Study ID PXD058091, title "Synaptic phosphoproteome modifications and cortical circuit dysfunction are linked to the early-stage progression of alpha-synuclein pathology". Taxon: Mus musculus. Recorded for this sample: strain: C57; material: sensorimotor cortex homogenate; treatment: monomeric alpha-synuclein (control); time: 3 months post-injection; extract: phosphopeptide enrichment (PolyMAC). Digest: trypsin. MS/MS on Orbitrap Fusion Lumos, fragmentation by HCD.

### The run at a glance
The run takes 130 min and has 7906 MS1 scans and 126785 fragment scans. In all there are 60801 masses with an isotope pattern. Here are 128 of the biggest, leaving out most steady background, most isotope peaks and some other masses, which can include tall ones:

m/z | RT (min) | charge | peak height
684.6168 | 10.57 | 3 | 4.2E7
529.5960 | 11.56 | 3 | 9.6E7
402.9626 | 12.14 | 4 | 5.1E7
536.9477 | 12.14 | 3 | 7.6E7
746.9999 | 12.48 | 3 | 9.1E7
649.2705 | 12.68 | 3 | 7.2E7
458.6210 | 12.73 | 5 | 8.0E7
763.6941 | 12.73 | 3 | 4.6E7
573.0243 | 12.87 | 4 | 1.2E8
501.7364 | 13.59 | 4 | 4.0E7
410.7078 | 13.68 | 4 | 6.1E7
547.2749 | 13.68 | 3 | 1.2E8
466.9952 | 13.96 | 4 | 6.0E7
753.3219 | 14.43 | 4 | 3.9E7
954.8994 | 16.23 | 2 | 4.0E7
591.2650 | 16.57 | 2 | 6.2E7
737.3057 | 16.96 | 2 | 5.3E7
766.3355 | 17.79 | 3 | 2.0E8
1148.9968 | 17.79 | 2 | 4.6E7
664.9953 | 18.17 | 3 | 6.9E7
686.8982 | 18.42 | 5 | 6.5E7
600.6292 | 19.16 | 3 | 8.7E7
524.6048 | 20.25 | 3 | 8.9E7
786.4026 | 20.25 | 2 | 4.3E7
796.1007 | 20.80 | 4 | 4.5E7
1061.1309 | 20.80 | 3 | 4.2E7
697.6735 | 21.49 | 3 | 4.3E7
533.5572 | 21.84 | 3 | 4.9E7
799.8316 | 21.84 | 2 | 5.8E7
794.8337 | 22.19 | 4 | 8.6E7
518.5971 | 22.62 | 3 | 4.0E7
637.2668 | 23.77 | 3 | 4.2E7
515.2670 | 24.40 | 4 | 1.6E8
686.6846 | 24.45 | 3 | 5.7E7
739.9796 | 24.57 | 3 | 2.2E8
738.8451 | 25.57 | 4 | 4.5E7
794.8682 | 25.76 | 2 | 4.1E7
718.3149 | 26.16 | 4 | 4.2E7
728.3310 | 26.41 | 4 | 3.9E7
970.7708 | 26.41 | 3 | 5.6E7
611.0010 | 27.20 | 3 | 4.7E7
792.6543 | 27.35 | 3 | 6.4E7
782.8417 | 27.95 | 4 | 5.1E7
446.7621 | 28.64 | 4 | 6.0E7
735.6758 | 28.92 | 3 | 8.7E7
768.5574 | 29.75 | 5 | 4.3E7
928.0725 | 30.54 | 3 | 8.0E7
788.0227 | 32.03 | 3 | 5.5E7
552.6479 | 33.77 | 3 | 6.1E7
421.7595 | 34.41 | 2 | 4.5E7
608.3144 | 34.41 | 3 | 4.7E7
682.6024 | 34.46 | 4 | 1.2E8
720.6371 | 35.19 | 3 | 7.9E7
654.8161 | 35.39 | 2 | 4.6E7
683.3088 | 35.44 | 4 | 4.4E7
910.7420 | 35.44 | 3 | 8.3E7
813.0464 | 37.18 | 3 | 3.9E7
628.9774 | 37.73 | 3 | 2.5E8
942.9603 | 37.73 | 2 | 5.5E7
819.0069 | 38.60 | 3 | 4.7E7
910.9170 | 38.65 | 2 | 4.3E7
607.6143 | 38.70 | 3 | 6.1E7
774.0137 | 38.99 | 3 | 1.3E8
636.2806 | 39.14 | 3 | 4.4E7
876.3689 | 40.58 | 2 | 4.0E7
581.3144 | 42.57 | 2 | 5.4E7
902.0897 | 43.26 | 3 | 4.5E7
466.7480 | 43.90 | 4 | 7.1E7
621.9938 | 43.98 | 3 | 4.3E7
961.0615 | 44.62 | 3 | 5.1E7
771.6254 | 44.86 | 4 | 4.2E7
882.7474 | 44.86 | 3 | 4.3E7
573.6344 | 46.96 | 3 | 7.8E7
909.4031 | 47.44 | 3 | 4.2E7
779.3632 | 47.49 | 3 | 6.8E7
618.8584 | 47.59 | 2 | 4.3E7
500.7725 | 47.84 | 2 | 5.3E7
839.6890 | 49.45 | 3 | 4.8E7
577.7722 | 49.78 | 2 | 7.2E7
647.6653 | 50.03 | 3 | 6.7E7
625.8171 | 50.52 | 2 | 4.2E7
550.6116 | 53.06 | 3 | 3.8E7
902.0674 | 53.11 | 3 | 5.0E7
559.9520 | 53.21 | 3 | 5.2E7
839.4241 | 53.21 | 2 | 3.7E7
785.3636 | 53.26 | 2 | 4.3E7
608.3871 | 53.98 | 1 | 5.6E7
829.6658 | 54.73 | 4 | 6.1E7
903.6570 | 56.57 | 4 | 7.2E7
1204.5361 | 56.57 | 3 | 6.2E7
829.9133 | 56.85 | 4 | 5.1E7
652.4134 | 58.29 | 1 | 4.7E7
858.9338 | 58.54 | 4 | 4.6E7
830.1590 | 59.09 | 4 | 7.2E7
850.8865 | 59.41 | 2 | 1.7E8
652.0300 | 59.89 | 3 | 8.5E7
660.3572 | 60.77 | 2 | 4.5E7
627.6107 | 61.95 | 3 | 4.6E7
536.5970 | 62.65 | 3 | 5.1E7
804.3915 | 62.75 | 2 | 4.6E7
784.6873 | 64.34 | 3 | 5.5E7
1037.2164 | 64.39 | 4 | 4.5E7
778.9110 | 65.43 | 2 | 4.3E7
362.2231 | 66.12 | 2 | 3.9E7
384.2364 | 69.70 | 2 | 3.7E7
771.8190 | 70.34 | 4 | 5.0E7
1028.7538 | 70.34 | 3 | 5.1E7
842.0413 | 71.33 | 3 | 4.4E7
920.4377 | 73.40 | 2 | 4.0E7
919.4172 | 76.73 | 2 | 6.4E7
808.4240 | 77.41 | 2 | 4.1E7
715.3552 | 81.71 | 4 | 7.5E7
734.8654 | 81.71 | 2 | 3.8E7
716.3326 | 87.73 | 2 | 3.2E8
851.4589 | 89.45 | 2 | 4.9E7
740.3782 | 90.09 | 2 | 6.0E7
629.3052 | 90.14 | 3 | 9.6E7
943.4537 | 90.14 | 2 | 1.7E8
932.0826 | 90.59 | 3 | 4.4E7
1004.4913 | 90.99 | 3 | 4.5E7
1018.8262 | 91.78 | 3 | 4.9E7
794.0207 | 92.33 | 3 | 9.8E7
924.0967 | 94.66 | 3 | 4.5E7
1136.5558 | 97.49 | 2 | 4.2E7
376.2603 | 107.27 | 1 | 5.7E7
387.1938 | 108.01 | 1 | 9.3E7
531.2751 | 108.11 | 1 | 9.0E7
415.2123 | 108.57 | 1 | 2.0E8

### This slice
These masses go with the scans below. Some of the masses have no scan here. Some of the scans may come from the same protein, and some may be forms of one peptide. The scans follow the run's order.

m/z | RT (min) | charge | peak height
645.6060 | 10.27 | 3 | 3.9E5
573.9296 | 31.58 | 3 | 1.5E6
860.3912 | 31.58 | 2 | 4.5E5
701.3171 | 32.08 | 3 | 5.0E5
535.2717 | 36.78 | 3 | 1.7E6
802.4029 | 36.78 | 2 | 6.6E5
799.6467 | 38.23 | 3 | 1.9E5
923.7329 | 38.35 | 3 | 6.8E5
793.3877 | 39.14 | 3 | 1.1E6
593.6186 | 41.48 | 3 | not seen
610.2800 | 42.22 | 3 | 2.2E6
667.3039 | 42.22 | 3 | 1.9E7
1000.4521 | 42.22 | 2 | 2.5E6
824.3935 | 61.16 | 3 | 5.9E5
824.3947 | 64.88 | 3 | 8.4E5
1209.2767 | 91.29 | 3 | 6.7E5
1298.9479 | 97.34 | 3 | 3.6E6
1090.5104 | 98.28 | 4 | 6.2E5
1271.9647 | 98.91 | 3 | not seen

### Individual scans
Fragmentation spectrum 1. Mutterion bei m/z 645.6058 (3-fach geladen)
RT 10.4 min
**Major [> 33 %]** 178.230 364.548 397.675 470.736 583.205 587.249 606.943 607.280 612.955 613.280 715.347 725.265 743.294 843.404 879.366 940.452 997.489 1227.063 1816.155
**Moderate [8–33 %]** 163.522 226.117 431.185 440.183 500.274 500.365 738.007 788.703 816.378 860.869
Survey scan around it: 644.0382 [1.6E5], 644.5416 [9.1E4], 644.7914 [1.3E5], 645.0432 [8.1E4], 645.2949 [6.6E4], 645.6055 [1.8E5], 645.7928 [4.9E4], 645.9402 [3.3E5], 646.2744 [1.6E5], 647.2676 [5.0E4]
Fragment assignments: y6 at 715.347 | y7 +Q at 843.404 | y8 +P at 940.452 | y8^2 at 470.736 | y9 +G at 997.489 | b5 at 587.249 | b7-98 at 743.294 | precursor-98^3 at 612.955
Putative peptide: GREEDSS(+79.97)PGPQSQSHRT (confidence 60%); GREEDS(+79.97)SPGPQSQSHRT (confidence 30%)
Localization is not certain.
Protein: U2 small nuclear ribonucleoprotein auxiliary factor 35 kDa subunit-related protein 2-like (Zrsr2-ps1, Q64707)

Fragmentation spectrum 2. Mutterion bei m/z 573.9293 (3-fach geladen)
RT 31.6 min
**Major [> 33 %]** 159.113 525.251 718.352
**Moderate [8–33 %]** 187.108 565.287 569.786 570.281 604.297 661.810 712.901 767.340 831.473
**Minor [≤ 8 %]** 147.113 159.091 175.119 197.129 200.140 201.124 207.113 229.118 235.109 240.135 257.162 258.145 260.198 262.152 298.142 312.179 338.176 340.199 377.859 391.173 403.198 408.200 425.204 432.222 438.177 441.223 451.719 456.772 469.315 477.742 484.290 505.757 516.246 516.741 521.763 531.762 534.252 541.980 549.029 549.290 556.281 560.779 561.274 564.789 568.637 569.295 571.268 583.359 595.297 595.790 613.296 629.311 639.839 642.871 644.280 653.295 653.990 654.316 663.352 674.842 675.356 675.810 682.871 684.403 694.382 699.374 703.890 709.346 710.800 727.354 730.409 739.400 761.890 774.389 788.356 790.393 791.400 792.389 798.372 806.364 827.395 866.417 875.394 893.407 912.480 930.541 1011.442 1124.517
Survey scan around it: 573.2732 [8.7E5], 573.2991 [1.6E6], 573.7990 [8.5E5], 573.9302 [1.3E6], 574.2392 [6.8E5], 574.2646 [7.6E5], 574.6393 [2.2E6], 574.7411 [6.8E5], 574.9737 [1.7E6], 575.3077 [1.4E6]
Fragment assignments: y1 +R at 175.119 | y2 +H at 312.179 | y3 +E at 441.223 | y6 +LDE at 798.372 | y7^2 +R at 477.742 | y9^2 +PS at 569.786 | y11^2 +DS(+79.97) at 710.800 | y12^2 +L at 767.340 | b2 +SV at 187.108 | y9-18^2 at 560.779 | y9-17^2 at 561.274 | y10-98^2 at 604.297 | y10-18^2 at 644.280 | y11-98^2 at 661.810 | y12-98^2 at 718.352 | a2 at 159.113
Putative peptide: SVLDS(+79.97)PSRLDEEHR (confidence 98%)
Protein: Dystrobrevin (Dtnb, G3UXK0)

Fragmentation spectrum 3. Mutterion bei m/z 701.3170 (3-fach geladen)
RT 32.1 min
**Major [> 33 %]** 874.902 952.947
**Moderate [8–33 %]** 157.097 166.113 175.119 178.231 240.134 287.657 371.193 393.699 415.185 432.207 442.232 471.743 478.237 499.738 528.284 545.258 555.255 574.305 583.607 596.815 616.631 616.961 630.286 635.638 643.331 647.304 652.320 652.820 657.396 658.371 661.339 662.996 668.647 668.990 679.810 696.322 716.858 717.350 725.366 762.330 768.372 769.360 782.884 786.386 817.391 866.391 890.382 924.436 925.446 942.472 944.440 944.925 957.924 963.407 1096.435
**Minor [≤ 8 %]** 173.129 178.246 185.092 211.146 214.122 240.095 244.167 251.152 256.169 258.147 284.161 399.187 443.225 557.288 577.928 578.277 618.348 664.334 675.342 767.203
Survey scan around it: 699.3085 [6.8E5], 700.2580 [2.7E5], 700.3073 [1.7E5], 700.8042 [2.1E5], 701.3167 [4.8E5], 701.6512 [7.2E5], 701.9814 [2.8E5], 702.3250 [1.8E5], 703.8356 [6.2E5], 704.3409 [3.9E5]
Fragment assignments: y1 +R at 175.119 | y2^2 +R at 166.113 | y4 +NE at 574.305 | y4^2 at 287.657 | y6 +PD at 786.386 | y6^2 at 393.699 | y7^2 +V at 443.225 | y8 +G at 942.472 | y8^2 at 471.743 | y9^2 +L at 528.284 | y10^2 +H at 596.815 | y11^2 +E at 661.339 | y12^2 +Q at 725.366 | y13^2 +D at 782.884 | y14^2 +S(+79.97) at 866.391 | b2 +VG at 157.097 | b3 +V at 256.169 | b4 +D at 371.193 | y4-17 at 557.288 | y6-18 at 768.372 | y6-17 at 769.360 | y8-17 at 925.446 | y11-18^2 at 652.320 | y11-17^2 at 652.820 | y12-17^2 at 716.858 | y14-98^2 at 817.391 | y15-98^2 at 874.902 | y16-98^2 at 924.436 | y17-98^2 at 952.947 | precursor-98^3 at 668.647 | internal-HL at 251.152
Putative peptide: VGVDS(+79.97)DQEHLGVPDNERR (confidence 99%)
Protein: Sodium/hydrogen exchanger 6 (Slc9a6, A1L3P4)

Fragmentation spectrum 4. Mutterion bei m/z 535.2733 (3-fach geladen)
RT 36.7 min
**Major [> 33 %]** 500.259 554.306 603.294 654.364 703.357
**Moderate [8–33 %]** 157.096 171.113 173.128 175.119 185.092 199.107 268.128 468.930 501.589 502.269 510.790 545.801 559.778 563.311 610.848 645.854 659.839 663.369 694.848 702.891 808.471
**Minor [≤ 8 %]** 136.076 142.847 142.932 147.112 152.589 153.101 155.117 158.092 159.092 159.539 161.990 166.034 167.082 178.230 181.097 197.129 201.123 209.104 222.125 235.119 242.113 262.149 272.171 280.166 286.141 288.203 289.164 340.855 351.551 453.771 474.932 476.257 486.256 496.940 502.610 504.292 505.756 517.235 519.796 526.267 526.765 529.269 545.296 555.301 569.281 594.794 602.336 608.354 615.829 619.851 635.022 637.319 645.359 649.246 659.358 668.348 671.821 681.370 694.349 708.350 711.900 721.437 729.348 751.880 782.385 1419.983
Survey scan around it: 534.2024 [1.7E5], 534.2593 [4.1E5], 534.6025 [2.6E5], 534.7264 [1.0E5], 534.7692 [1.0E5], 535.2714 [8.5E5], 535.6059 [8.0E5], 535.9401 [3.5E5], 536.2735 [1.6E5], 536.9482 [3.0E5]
Fragment assignments: y1 +R at 175.119 | y2 +N at 289.164 | y4 +PN at 500.259 | y9^2 at 559.778 | y10^2 +S at 603.294 | y11^2 +I at 659.839 | y12^2 +S at 703.357 | y13^2 +P at 751.880 | y13^3 at 501.589 | b2 +TP at 199.107 | b3 +S at 286.141 | b5 +IS at 486.256 | y1-17 at 158.092 | y5-98 at 569.281 | y5-18 at 649.246 | y6-98 at 668.348 | y9-98^2 at 510.790 | y10-98^2 at 554.306 | y11-98^2 at 610.848 | y12-98^2 at 654.364 | y12-18^2 at 694.349 | y12-17^2 at 694.848 | y13-98^2 at 702.891 | b2-18 at 181.097 | b3-18 at 268.128 | a2 at 171.113 | precursor-98^3 at 502.610 | precursor-18^3 at 529.269 | internal-PS-28 at 157.096 | internal-PS-18 at 167.082 | internal-SI-28 at 173.128 | internal-PS at 185.092 | internal-PV at 197.129 | internal-SI at 201.123
Putative peptide: TPSISPVRVS(+79.97)PNNR (confidence 99%)
Protein: Catenin delta-2 (Ctnnd2, O35927)

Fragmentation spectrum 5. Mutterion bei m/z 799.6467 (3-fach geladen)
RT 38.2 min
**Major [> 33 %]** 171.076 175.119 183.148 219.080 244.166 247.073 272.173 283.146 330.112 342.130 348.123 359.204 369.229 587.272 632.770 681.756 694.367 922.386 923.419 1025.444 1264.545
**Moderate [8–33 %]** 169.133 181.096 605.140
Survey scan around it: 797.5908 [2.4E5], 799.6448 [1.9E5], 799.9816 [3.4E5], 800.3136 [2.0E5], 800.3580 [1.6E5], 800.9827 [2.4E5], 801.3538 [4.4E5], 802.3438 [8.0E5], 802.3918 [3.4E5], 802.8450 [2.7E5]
Fragment assignments: y1 +R at 175.119 | y2 +P at 272.173 | y3 +S at 359.204 | y6 +PTH at 694.367 | y11^2 at 681.756 | b2 +DM at 247.073 | b3 +T at 348.123 | y8-98 at 923.419 | y11-98 at 1264.545 | y11-98^2 at 632.770 | b3-18 at 330.112 | a2 at 219.080 | internal-PED at 342.130
Putative peptide: DMTEC(+57.02)STPLPEDC(+57.02)S(+79.97)PTHSPR (confidence 90%)
Protein: A-kinase anchor protein 13 (Akap13, E9Q394)

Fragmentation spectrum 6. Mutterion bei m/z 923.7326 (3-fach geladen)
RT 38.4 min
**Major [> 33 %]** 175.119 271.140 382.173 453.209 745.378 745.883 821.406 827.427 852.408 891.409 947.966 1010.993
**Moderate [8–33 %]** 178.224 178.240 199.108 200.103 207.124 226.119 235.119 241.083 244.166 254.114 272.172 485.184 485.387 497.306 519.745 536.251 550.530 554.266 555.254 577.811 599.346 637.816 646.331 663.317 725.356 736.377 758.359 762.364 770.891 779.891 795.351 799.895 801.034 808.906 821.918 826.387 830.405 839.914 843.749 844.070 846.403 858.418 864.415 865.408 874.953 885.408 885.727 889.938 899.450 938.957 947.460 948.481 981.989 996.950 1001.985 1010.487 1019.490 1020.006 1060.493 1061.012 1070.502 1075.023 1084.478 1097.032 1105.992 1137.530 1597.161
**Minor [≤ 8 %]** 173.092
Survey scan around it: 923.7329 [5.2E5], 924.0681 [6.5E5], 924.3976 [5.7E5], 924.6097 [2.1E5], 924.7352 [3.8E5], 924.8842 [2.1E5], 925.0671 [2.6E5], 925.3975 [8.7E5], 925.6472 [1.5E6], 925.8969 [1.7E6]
Fragment assignments: y1 +R at 175.119 | y7 at 827.427 | y11^2 at 577.811 | y12^2 +H at 646.331 | y14^2 +PT at 745.378 | b3 +(-17.03)-QAA at 254.114 | b4 +Q at 382.173 | b5 +A at 453.209 | b6 +T at 554.266 | y12-17^2 at 637.816 | y14-18^2 at 736.377 | y15-98^2 at 779.891 | y16-98^2 at 830.405 | y18-98^2 at 947.460 | b6-18 at 536.251 | a3 at 226.119 | internal-AAQ at 271.140 | y14^2 isotope at 745.883 | y18-98^2 isotope at 947.966
Putative peptide: (-17.03)-QAAQATGS(+79.97)PHTS(+79.97)PTHGGGRPMPMPVR (confidence 80%); (-17.03)-QAAQAT(+79.97)GSPHTS(+79.97)PTHGGGRPMPMPVR (confidence 10%); something unlisted (confidence 10%)
Localization is not certain.
Protein: Dystrobrevin (Dtnb, G3UXK0)

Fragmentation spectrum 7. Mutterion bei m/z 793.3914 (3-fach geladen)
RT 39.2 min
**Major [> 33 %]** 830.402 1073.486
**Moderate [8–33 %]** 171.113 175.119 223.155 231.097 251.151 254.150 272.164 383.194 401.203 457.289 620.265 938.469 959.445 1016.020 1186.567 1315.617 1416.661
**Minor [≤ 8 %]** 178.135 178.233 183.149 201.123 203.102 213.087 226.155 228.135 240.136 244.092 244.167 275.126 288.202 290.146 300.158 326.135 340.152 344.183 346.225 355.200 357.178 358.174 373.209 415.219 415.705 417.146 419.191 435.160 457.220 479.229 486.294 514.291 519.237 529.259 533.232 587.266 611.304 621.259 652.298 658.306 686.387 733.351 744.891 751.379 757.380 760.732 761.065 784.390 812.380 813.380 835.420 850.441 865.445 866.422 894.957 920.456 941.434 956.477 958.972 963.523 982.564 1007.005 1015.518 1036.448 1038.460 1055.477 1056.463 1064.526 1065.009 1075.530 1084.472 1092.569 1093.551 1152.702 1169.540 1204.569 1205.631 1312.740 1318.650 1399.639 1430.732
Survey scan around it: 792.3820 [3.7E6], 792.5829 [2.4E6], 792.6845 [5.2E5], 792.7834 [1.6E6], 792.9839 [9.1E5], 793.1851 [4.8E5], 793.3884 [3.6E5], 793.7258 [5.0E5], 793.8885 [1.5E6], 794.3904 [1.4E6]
Fragment assignments: y4 at 457.289 | y9 at 1036.448 | y10^2 +H at 587.266 | y20^2 at 1064.526 | b2 +HI at 251.151 | b8 at 751.379 | b9 +V at 850.441 | b10 +I at 963.523 | b12 +IE at 1205.631 | b20^2 at 1038.460 | y7-98 at 784.390 | y9-98 at 938.469 | y10-98 at 1075.530 | y11-98 at 1204.569 | y13-98 at 1430.732 | y19-98^2 at 958.972 | y20-98^2 at 1015.518 | b3-18 at 346.225 | b8-18 at 733.351 | a2 at 223.155 | precursor-98^3 at 760.732 | y20-98^2 isotope at 1016.020
Putative peptide: HILEGGSGVIIEHPGEES(+79.97)PGRK (confidence 99%)
Protein: Protein FAM171B (Fam171b, Q14CH0)
Likely co-fragmented peptide: AVTELNEPLSNEDR [z=2] - b2 at 171.113 | y1 at 175.119 | y2 at 290.146 | b4 at 401.203 | y3 at 419.191 | b5 at 514.291 | y4 at 533.232 | y5 at 620.265 | y7 at 830.402 | y8 at 959.445 | y9 at 1073.486 | y10 at 1186.567 | y11 at 1315.617 | y12 at 1416.661

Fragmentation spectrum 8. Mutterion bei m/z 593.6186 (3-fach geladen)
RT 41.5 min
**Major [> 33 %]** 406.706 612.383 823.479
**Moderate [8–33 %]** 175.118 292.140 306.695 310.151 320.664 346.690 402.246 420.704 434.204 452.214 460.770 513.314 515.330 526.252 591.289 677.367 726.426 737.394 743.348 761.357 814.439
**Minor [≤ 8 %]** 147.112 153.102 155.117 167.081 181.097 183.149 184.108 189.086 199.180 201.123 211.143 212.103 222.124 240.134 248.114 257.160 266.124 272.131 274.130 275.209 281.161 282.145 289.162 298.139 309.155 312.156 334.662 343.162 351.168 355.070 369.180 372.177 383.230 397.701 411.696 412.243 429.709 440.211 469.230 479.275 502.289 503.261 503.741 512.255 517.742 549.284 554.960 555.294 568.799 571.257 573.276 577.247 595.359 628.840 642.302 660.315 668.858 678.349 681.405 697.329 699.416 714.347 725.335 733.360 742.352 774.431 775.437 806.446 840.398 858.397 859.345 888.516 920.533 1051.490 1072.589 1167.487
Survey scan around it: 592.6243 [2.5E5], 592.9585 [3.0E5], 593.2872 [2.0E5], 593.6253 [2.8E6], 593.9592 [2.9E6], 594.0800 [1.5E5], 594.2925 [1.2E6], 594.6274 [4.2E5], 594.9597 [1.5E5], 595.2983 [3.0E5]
Fragment assignments: y1 +R at 175.118 | y4 +PLQ at 513.314 | y4^2 at 257.160 | y5 +V at 612.383 | y5^2 at 306.695 | y6 +S at 699.416 | y7 +D at 814.439 | b2 +TS at 189.086 | y5-17 at 595.359 | y6-18 at 681.405 | y11-98^2 at 568.799 | b4-18 at 343.162 | b5-18 at 440.211 | internal-PGVD at 369.180
Putative peptide: TSTAPSS(+79.97)PGVDSVPLQR (confidence 65%); TST(+79.97)APSSPGVDSVPLQR (confidence 10%); TSTAPS(+79.97)SPGVDSVPLQR (confidence 10%); something unlisted (confidence 15%)
Localization is not certain.
Protein: Catenin delta-2 (Ctnnd2, O35927)

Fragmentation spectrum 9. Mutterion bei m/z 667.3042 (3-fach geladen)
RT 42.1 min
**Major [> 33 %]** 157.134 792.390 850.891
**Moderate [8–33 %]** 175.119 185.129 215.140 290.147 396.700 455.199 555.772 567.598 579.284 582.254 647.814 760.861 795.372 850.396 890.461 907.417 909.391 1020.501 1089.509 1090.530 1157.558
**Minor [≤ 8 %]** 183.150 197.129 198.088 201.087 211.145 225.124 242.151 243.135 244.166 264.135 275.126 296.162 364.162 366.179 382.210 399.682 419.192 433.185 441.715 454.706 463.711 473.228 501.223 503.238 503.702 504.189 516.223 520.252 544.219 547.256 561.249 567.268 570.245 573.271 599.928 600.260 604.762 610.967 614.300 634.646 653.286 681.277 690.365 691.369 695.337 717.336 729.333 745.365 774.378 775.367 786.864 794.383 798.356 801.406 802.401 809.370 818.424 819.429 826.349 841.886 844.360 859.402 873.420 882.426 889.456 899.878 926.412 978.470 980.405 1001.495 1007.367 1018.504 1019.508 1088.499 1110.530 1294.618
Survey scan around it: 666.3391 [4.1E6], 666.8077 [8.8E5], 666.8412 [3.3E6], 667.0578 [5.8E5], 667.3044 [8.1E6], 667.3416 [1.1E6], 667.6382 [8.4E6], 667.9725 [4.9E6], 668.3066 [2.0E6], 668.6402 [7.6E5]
Fragment assignments: y1 +R at 175.119 | y2 +D at 290.147 | y3 +E at 419.192 | y4 +Y at 582.254 | y5 +I at 695.337 | y6 +P at 792.390 | y6^2 at 396.700 | y7 +D at 907.417 | y8 +I at 1020.501 | y9 +H at 1157.558 | y9^2 at 579.284 | y10 +H at 1294.618 | y10^2 at 647.814 | y12^2 +PE at 760.861 | y13^2 +S(+79.97) at 844.360 | b2 +AL at 185.129 | b8 at 980.405 | b10^2 +ID at 604.762 | b11^2 +P at 653.286 | y6-18 at 774.378 | y6-17 at 775.367 | y13-98^2 at 795.372 | y14-98^2 at 859.402 | y14-17^2 at 899.878 | b3-17 at 296.162 | b4-98 at 382.210 | b7-98 at 745.365 | b8-98 at 882.426 | b8-98^2 at 441.715 | b10-98 at 1110.530 | b10-98^2 at 555.772 | a2 at 157.134 | precursor-98^3 at 634.646 | internal-PI-28 at 183.150 | internal-PI at 211.145 | internal-LQ at 242.151 | internal-HH at 275.126 | internal-PEH at 364.162 | internal-HID at 366.179 | internal-PEHH at 501.223 | internal-HHID at 503.238 | internal-PEHHID at 729.333
Putative peptide: ALQS(+79.97)PEHHIDPIYEDR (confidence 99%)
Protein: Catenin delta-2 (Ctnnd2, O35927)

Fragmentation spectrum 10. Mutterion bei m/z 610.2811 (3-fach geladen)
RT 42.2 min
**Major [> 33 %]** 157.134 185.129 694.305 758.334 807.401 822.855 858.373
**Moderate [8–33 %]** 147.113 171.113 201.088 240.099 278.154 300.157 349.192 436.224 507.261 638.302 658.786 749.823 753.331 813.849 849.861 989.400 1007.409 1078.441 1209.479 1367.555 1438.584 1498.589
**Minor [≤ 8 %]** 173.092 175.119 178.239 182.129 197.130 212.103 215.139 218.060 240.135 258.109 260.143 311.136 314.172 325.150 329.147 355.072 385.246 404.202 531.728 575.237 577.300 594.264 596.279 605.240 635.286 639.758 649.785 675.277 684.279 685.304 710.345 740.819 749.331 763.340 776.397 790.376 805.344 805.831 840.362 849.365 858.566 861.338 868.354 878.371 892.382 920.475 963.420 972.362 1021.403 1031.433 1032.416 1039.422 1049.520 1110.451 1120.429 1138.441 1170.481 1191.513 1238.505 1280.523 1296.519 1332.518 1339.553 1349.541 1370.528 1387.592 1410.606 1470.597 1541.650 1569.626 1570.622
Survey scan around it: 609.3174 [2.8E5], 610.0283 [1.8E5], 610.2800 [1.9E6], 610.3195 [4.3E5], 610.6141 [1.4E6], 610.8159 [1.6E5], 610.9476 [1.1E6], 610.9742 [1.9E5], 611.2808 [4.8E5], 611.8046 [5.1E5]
Fragment assignments: y1 +K at 147.113 | y2 +M at 278.154 | y3 +A at 349.192 | y4 +S at 436.224 | y5 +A at 507.261 | y6 +M at 638.302 | y7 +D at 753.331 | y8 +D at 868.354 | y10^2 +RY at 594.264 | y11^2 +E at 658.786 | y12 +A at 1387.592 | y12^2 at 694.305 | y13^2 +Q at 758.334 | y14^2 +E at 822.855 | y15^2 +A at 858.373 | b2 +LA at 185.129 | b3 +E at 314.172 | b13^2 at 740.819 | y2-18 at 260.143 | y11-18^2 at 649.785 | y12-18^2 at 685.304 | y13-18^2 at 749.331 | y13-17^2 at 749.823 | y14-18^2 at 813.849 | y15-18^2 at 849.365 | y15-17^2 at 849.861 | a2 at 157.134 | internal-AE-28 at 173.092 | internal-AE at 201.088 | internal-EQ-18 at 240.099 | internal-EQ at 258.109 | internal-AEQ-18 at 311.136 | internal-AEQ at 329.147
Putative peptide: LAEQAERYDDMASAMK (confidence 99%)
Protein: 14-3-3 protein eta (Ywhah, P68510)

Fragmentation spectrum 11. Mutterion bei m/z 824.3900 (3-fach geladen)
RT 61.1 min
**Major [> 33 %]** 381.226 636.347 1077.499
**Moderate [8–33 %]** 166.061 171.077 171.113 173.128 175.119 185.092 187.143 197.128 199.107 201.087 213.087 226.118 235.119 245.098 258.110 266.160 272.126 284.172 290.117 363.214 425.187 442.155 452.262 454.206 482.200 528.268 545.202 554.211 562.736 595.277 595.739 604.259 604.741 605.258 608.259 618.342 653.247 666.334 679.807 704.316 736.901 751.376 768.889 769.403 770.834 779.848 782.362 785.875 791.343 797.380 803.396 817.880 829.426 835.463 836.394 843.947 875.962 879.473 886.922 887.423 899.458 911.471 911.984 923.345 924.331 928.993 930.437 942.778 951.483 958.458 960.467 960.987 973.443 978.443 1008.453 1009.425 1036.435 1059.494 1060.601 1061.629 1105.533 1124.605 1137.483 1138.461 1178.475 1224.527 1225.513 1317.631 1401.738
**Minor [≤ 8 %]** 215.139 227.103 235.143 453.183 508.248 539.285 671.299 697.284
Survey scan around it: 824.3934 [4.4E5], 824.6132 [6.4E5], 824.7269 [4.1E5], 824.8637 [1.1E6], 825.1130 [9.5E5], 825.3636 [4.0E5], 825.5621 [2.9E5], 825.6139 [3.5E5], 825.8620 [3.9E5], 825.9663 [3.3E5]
Fragment assignments: y1 +R at 175.119 | y7 at 899.458 | y9 +PK at 1124.605 | y13^2 at 782.362 | y14^2 +A at 817.880 | y17^2 +ATL at 960.467 | b3 +TGM at 290.117 | b4 +Y at 453.183 | y7-64 at 835.463 | y9-64 at 1060.601 | y14-98^2 at 768.889 | y16-98^2 at 875.962 | y17-98^2 at 911.471 | a4 at 425.187
Putative peptide: TGMYVATLAGSQS(+79.97)PKPLM(+15.99)VHMR (confidence 45%); TGMYVATLAGSQS(+79.97)PKPLMVHM(+15.99)R (confidence 40%); TGMYVATLAGS(+79.97)QSPKPLMVHM(+15.99)R (confidence 5%)
Localization is not certain.
Protein: Sodium-dependent proline transporter (Slc6a7, Q6PGE7)

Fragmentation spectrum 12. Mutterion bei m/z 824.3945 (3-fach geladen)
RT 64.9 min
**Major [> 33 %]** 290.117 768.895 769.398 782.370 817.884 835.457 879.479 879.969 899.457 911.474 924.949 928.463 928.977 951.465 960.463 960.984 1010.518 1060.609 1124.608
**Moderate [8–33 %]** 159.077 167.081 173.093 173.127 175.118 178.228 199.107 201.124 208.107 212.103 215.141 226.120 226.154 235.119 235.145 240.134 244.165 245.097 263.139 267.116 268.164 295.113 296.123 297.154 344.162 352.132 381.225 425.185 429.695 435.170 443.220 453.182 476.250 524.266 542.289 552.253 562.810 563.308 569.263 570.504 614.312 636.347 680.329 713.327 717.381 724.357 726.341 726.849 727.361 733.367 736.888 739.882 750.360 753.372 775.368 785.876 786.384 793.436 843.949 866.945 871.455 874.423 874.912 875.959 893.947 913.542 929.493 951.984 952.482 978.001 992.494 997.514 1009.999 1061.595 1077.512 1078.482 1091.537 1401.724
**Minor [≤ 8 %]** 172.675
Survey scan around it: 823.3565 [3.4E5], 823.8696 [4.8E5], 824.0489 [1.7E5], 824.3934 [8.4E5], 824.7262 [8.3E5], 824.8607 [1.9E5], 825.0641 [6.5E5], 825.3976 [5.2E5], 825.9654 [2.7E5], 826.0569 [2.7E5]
Fragment assignments: y1 +R at 175.118 | y3 +HM at 443.220 | y4 +V at 542.289 | y7 +PLM(+15.99) at 899.457 | y9 +PK at 1124.608 | y9^2 at 562.810 | y13^2 at 782.370 | y14^2 +A at 817.884 | y15^2 +L at 874.423 | y16^2 +T at 924.949 | y17^2 +A at 960.463 | y18^2 +V at 1009.999 | y19^2 +Y at 1091.537 | b2 +TG at 159.077 | b3 +M at 290.117 | b4 +Y at 453.182 | b5 +V at 552.253 | y8-17 at 1010.518 | y9-64 at 1060.609 | y13-98^2 at 733.367 | y14-98^2 at 768.895 | y16-98^2 at 875.959 | y17-98^2 at 911.474 | y17-64^2 at 928.463 | y17-18^2 at 951.465 | y18-64^2 at 978.001 | b4-18 at 435.170 | a4 at 425.185 | internal-GMY at 352.132 | y9^2 isotope at 563.308 | y14-98^2 isotope at 769.398
Putative peptide: TGMYVATLAGSQS(+79.97)PKPLM(+15.99)VHMR (confidence 90%); TGMYVATLAGS(+79.97)QSPKPLM(+15.99)VHMR (confidence 10%)
Localization is not certain.
Protein: Sodium-dependent proline transporter (Slc6a7, Q6PGE7)

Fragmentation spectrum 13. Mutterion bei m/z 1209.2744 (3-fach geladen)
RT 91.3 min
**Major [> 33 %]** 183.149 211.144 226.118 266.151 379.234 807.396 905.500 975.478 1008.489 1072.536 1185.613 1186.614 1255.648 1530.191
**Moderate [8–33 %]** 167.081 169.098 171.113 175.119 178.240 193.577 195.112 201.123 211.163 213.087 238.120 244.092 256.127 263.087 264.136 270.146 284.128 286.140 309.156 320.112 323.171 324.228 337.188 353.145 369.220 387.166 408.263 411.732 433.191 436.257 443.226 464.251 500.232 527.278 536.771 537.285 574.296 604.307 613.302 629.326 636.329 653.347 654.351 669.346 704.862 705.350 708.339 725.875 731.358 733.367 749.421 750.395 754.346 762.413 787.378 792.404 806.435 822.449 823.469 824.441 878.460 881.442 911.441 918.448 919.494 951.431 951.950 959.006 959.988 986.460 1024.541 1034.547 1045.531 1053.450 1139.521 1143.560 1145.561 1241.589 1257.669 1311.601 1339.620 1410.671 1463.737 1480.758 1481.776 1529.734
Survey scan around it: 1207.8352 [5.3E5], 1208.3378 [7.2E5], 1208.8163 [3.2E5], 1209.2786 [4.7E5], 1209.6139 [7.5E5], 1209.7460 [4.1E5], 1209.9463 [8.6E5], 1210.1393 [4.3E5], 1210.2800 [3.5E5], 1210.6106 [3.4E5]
Fragment assignments: y2 +DE at 263.087 | y3 +G at 320.112 | y4 +L at 433.191 | y7 +QGI at 731.358 | y12 at 1255.648 | y14 +PQ at 1480.758 | b2 +LP at 211.144 | b4 +PA at 379.234 | b8 at 905.500 | y14-17 at 1463.737 | b12-98 at 1185.613 | b15-98^2 at 725.875 | b22-98^2 at 1024.541 | a2 at 183.149 | internal-PAS-18 at 238.120 | internal-PAS at 256.127 | internal-PPA at 266.151 | internal-LGD at 286.140 | internal-PQP at 323.171 | internal-PIL at 324.228 | internal-PPAA at 337.188 | internal-LPQP at 436.257 | internal-LSNQ at 443.226 | internal-PC(+57.02)IR at 527.278 | b12-98 isotope at 1186.614
Putative peptide: LPPAPC(+57.02)IRPGGS(+79.97)PPAAPASASLPQPILSNQGILGDE (confidence 85%); something unlisted (confidence 15%)
Protein: Isoform 6 of Nischarin (Nisch, Q80TM9-6) (or a close relative)

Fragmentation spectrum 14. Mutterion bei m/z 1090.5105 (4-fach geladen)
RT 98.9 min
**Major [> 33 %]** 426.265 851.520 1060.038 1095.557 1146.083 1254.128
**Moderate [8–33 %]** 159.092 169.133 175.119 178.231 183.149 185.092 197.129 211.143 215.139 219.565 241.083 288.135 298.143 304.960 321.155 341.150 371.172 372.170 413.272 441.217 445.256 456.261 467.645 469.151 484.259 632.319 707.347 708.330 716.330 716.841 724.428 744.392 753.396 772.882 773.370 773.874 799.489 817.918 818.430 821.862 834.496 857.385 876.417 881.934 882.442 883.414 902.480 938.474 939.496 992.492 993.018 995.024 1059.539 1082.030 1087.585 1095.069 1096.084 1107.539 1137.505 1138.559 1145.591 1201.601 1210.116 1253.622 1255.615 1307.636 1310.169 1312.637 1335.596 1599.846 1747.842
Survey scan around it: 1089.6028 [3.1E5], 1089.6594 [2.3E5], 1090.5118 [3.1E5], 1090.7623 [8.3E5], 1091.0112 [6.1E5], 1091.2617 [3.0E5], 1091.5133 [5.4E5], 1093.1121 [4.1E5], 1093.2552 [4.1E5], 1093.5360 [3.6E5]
Fragment assignments: y7 at 851.520 | y7^2 at 426.265 | y14^2 at 881.934 | y15^2 +I at 938.474 | y16^2 +L at 995.024 | y17^2 +E at 1059.539 | y18^2 +A at 1095.069 | y19^2 +T at 1145.591 | y20^2 +E at 1210.116 | y21^2 +S at 1253.622 | y22^2 +L at 1310.169 | b2 +LP at 211.143 | y7-17 at 834.496 | y12-17^2 at 744.392 | y20-17^2 at 1201.601 | b8-98 at 902.480 | b14-98^2 at 821.862 | a2 at 183.149 | internal-PPIH at 445.256 | y14^2 isotope at 882.442 | y17^2 isotope at 1060.038 | y19^2 isotope at 1146.083 | y21^2 isotope at 1254.128
Putative peptide: LPPIHQFS(+79.97)IES(+79.97)DTDLSETAELIEEYEVFDPTRPRPK (confidence 55%); LPPIHQFS(+79.97)IESDT(+79.97)DLSETAELIEEYEVFDPTRPRPK (confidence 20%); LPPIHQFSIES(+79.97)DT(+79.97)DLSETAELIEEYEVFDPTRPRPK (confidence 10%)
Localization is not certain.
Protein: Adenylate kinase isoenzyme 5 (Ak5, Q920P5)

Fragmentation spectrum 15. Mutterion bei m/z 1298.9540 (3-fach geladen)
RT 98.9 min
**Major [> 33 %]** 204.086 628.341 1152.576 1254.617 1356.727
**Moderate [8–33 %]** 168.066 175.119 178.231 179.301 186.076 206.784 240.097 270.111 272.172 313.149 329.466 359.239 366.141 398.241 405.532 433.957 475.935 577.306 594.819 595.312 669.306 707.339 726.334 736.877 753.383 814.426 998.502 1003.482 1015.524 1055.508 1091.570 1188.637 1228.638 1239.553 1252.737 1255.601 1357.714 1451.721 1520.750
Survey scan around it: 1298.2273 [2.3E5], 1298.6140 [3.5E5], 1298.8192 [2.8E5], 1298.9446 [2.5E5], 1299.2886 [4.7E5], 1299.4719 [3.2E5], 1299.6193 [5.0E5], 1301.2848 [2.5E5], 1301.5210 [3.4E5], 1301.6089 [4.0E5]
Fragment assignments: y1 +R at 175.119 | y3 +AL at 359.239 | y6 +PGD at 628.341 | y7 +W at 814.426 | y9 +PS at 998.502 | y11 +PG at 1152.576 | y14 +PTT at 1451.721 | y15-98 at 1520.750 | internal-VANL at 398.241
Putative peptide: TLYEEAEEASDISQQVANLAIS(+79.97)PTTPGPSWPGDALR isolated at M+1 (confidence 85%); something unlisted (confidence 15%)
Protein: Neurochondrin (Ncdn, Q9Z0E0)

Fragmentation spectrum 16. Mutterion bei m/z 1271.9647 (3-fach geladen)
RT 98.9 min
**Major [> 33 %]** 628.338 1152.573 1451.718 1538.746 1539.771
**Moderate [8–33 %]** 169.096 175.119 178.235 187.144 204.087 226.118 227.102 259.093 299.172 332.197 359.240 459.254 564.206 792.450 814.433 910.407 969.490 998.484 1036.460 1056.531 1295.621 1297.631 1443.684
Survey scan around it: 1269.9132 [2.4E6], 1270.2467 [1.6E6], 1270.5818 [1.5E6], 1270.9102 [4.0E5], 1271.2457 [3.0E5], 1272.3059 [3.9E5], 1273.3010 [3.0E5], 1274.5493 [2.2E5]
Fragment assignments: y1 +R at 175.119 | y3 +AL at 359.240 | y6 +PGD at 628.338 | y7 +W at 814.433 | y11 at 1152.573 | y14 +PTT at 1451.718 | y15 +S at 1538.746 | b9 at 1036.460 | a2 at 187.144 | internal-EE at 259.093 | internal-QVA at 299.172
Putative peptide: TLYEEAEEASDISQQVANLAISPTTPGPSWPGDALR (confidence 60%); something unlisted (confidence 40%)
Protein: Neurochondrin (Ncdn, Q9Z0E0), if the peptide is right

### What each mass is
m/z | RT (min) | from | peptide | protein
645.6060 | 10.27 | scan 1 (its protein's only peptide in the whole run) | GREEDSS(+79.97)PGPQSQSHRT (site uncertain) | Zrsr2-ps1 (rests on one peptide)
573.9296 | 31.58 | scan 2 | SVLDS(+79.97)PSRLDEEHR | Dtnb
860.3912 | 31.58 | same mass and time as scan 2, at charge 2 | SVLDS(+79.97)PSRLDEEHR | Dtnb
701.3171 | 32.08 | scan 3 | VGVDS(+79.97)DQEHLGVPDNERR | Slc9a6
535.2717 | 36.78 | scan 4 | TPSISPVRVS(+79.97)PNNR | Ctnnd2
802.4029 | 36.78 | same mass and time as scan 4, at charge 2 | TPSISPVRVS(+79.97)PNNR | Ctnnd2
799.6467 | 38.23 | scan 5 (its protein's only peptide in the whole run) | DMTEC(+57.02)STPLPEDC(+57.02)S(+79.97)PTHSPR | Akap13 (rests on one peptide)
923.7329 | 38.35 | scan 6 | (-17.03)-QAAQATGS(+79.97)PHTS(+79.97)PTHGGGRPMPMPVR (site uncertain) | Dtnb
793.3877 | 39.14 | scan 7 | HILEGGSGVIIEHPGEES(+79.97)PGRK | Fam171b
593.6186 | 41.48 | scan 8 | TSTAPSS(+79.97)PGVDSVPLQR (site uncertain) | Ctnnd2
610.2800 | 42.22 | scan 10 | LAEQAERYDDMASAMK | Ywhah
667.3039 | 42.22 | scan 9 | ALQS(+79.97)PEHHIDPIYEDR | Ctnnd2
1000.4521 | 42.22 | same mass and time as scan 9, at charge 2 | ALQS(+79.97)PEHHIDPIYEDR | Ctnnd2
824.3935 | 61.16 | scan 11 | TGMYVATLAGSQS(+79.97)PKPLM(+15.99)VHMR (site uncertain) | Slc6a7
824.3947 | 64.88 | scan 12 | TGMYVATLAGSQS(+79.97)PKPLM(+15.99)VHMR (site uncertain) | Slc6a7
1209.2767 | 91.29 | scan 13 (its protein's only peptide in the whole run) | LPPAPC(+57.02)IRPGGS(+79.97)PPAAPASASLPQPILSNQGILGDE | Nisch (or a close relative) (rests on one peptide)
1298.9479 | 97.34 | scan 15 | TLYEEAEEASDISQQVANLAIS(+79.97)PTTPGPSWPGDALR isolated at M+1 | Ncdn
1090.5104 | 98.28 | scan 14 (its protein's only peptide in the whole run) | LPPIHQFS(+79.97)IES(+79.97)DTDLSETAELIEEYEVFDPTRPRPK (site uncertain) | Ak5 (rests on one peptide)
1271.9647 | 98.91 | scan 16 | TLYEEAEEASDISQQVANLAISPTTPGPSWPGDALR (uncertain) | Ncdn, if the peptide is right

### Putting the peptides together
- Scans 2 and 6: 2 peptides of Dystrobrevin (Dtnb, G3UXK0). These scans cover residues 360-373 and 494-519 of its 566 residues.
- Scans 4, 8 and 9: 3 peptides of Catenin delta-2 (Ctnnd2, O35927). These scans cover residues 409-424, 452-468 and 1078-1091 of its 1247 residues.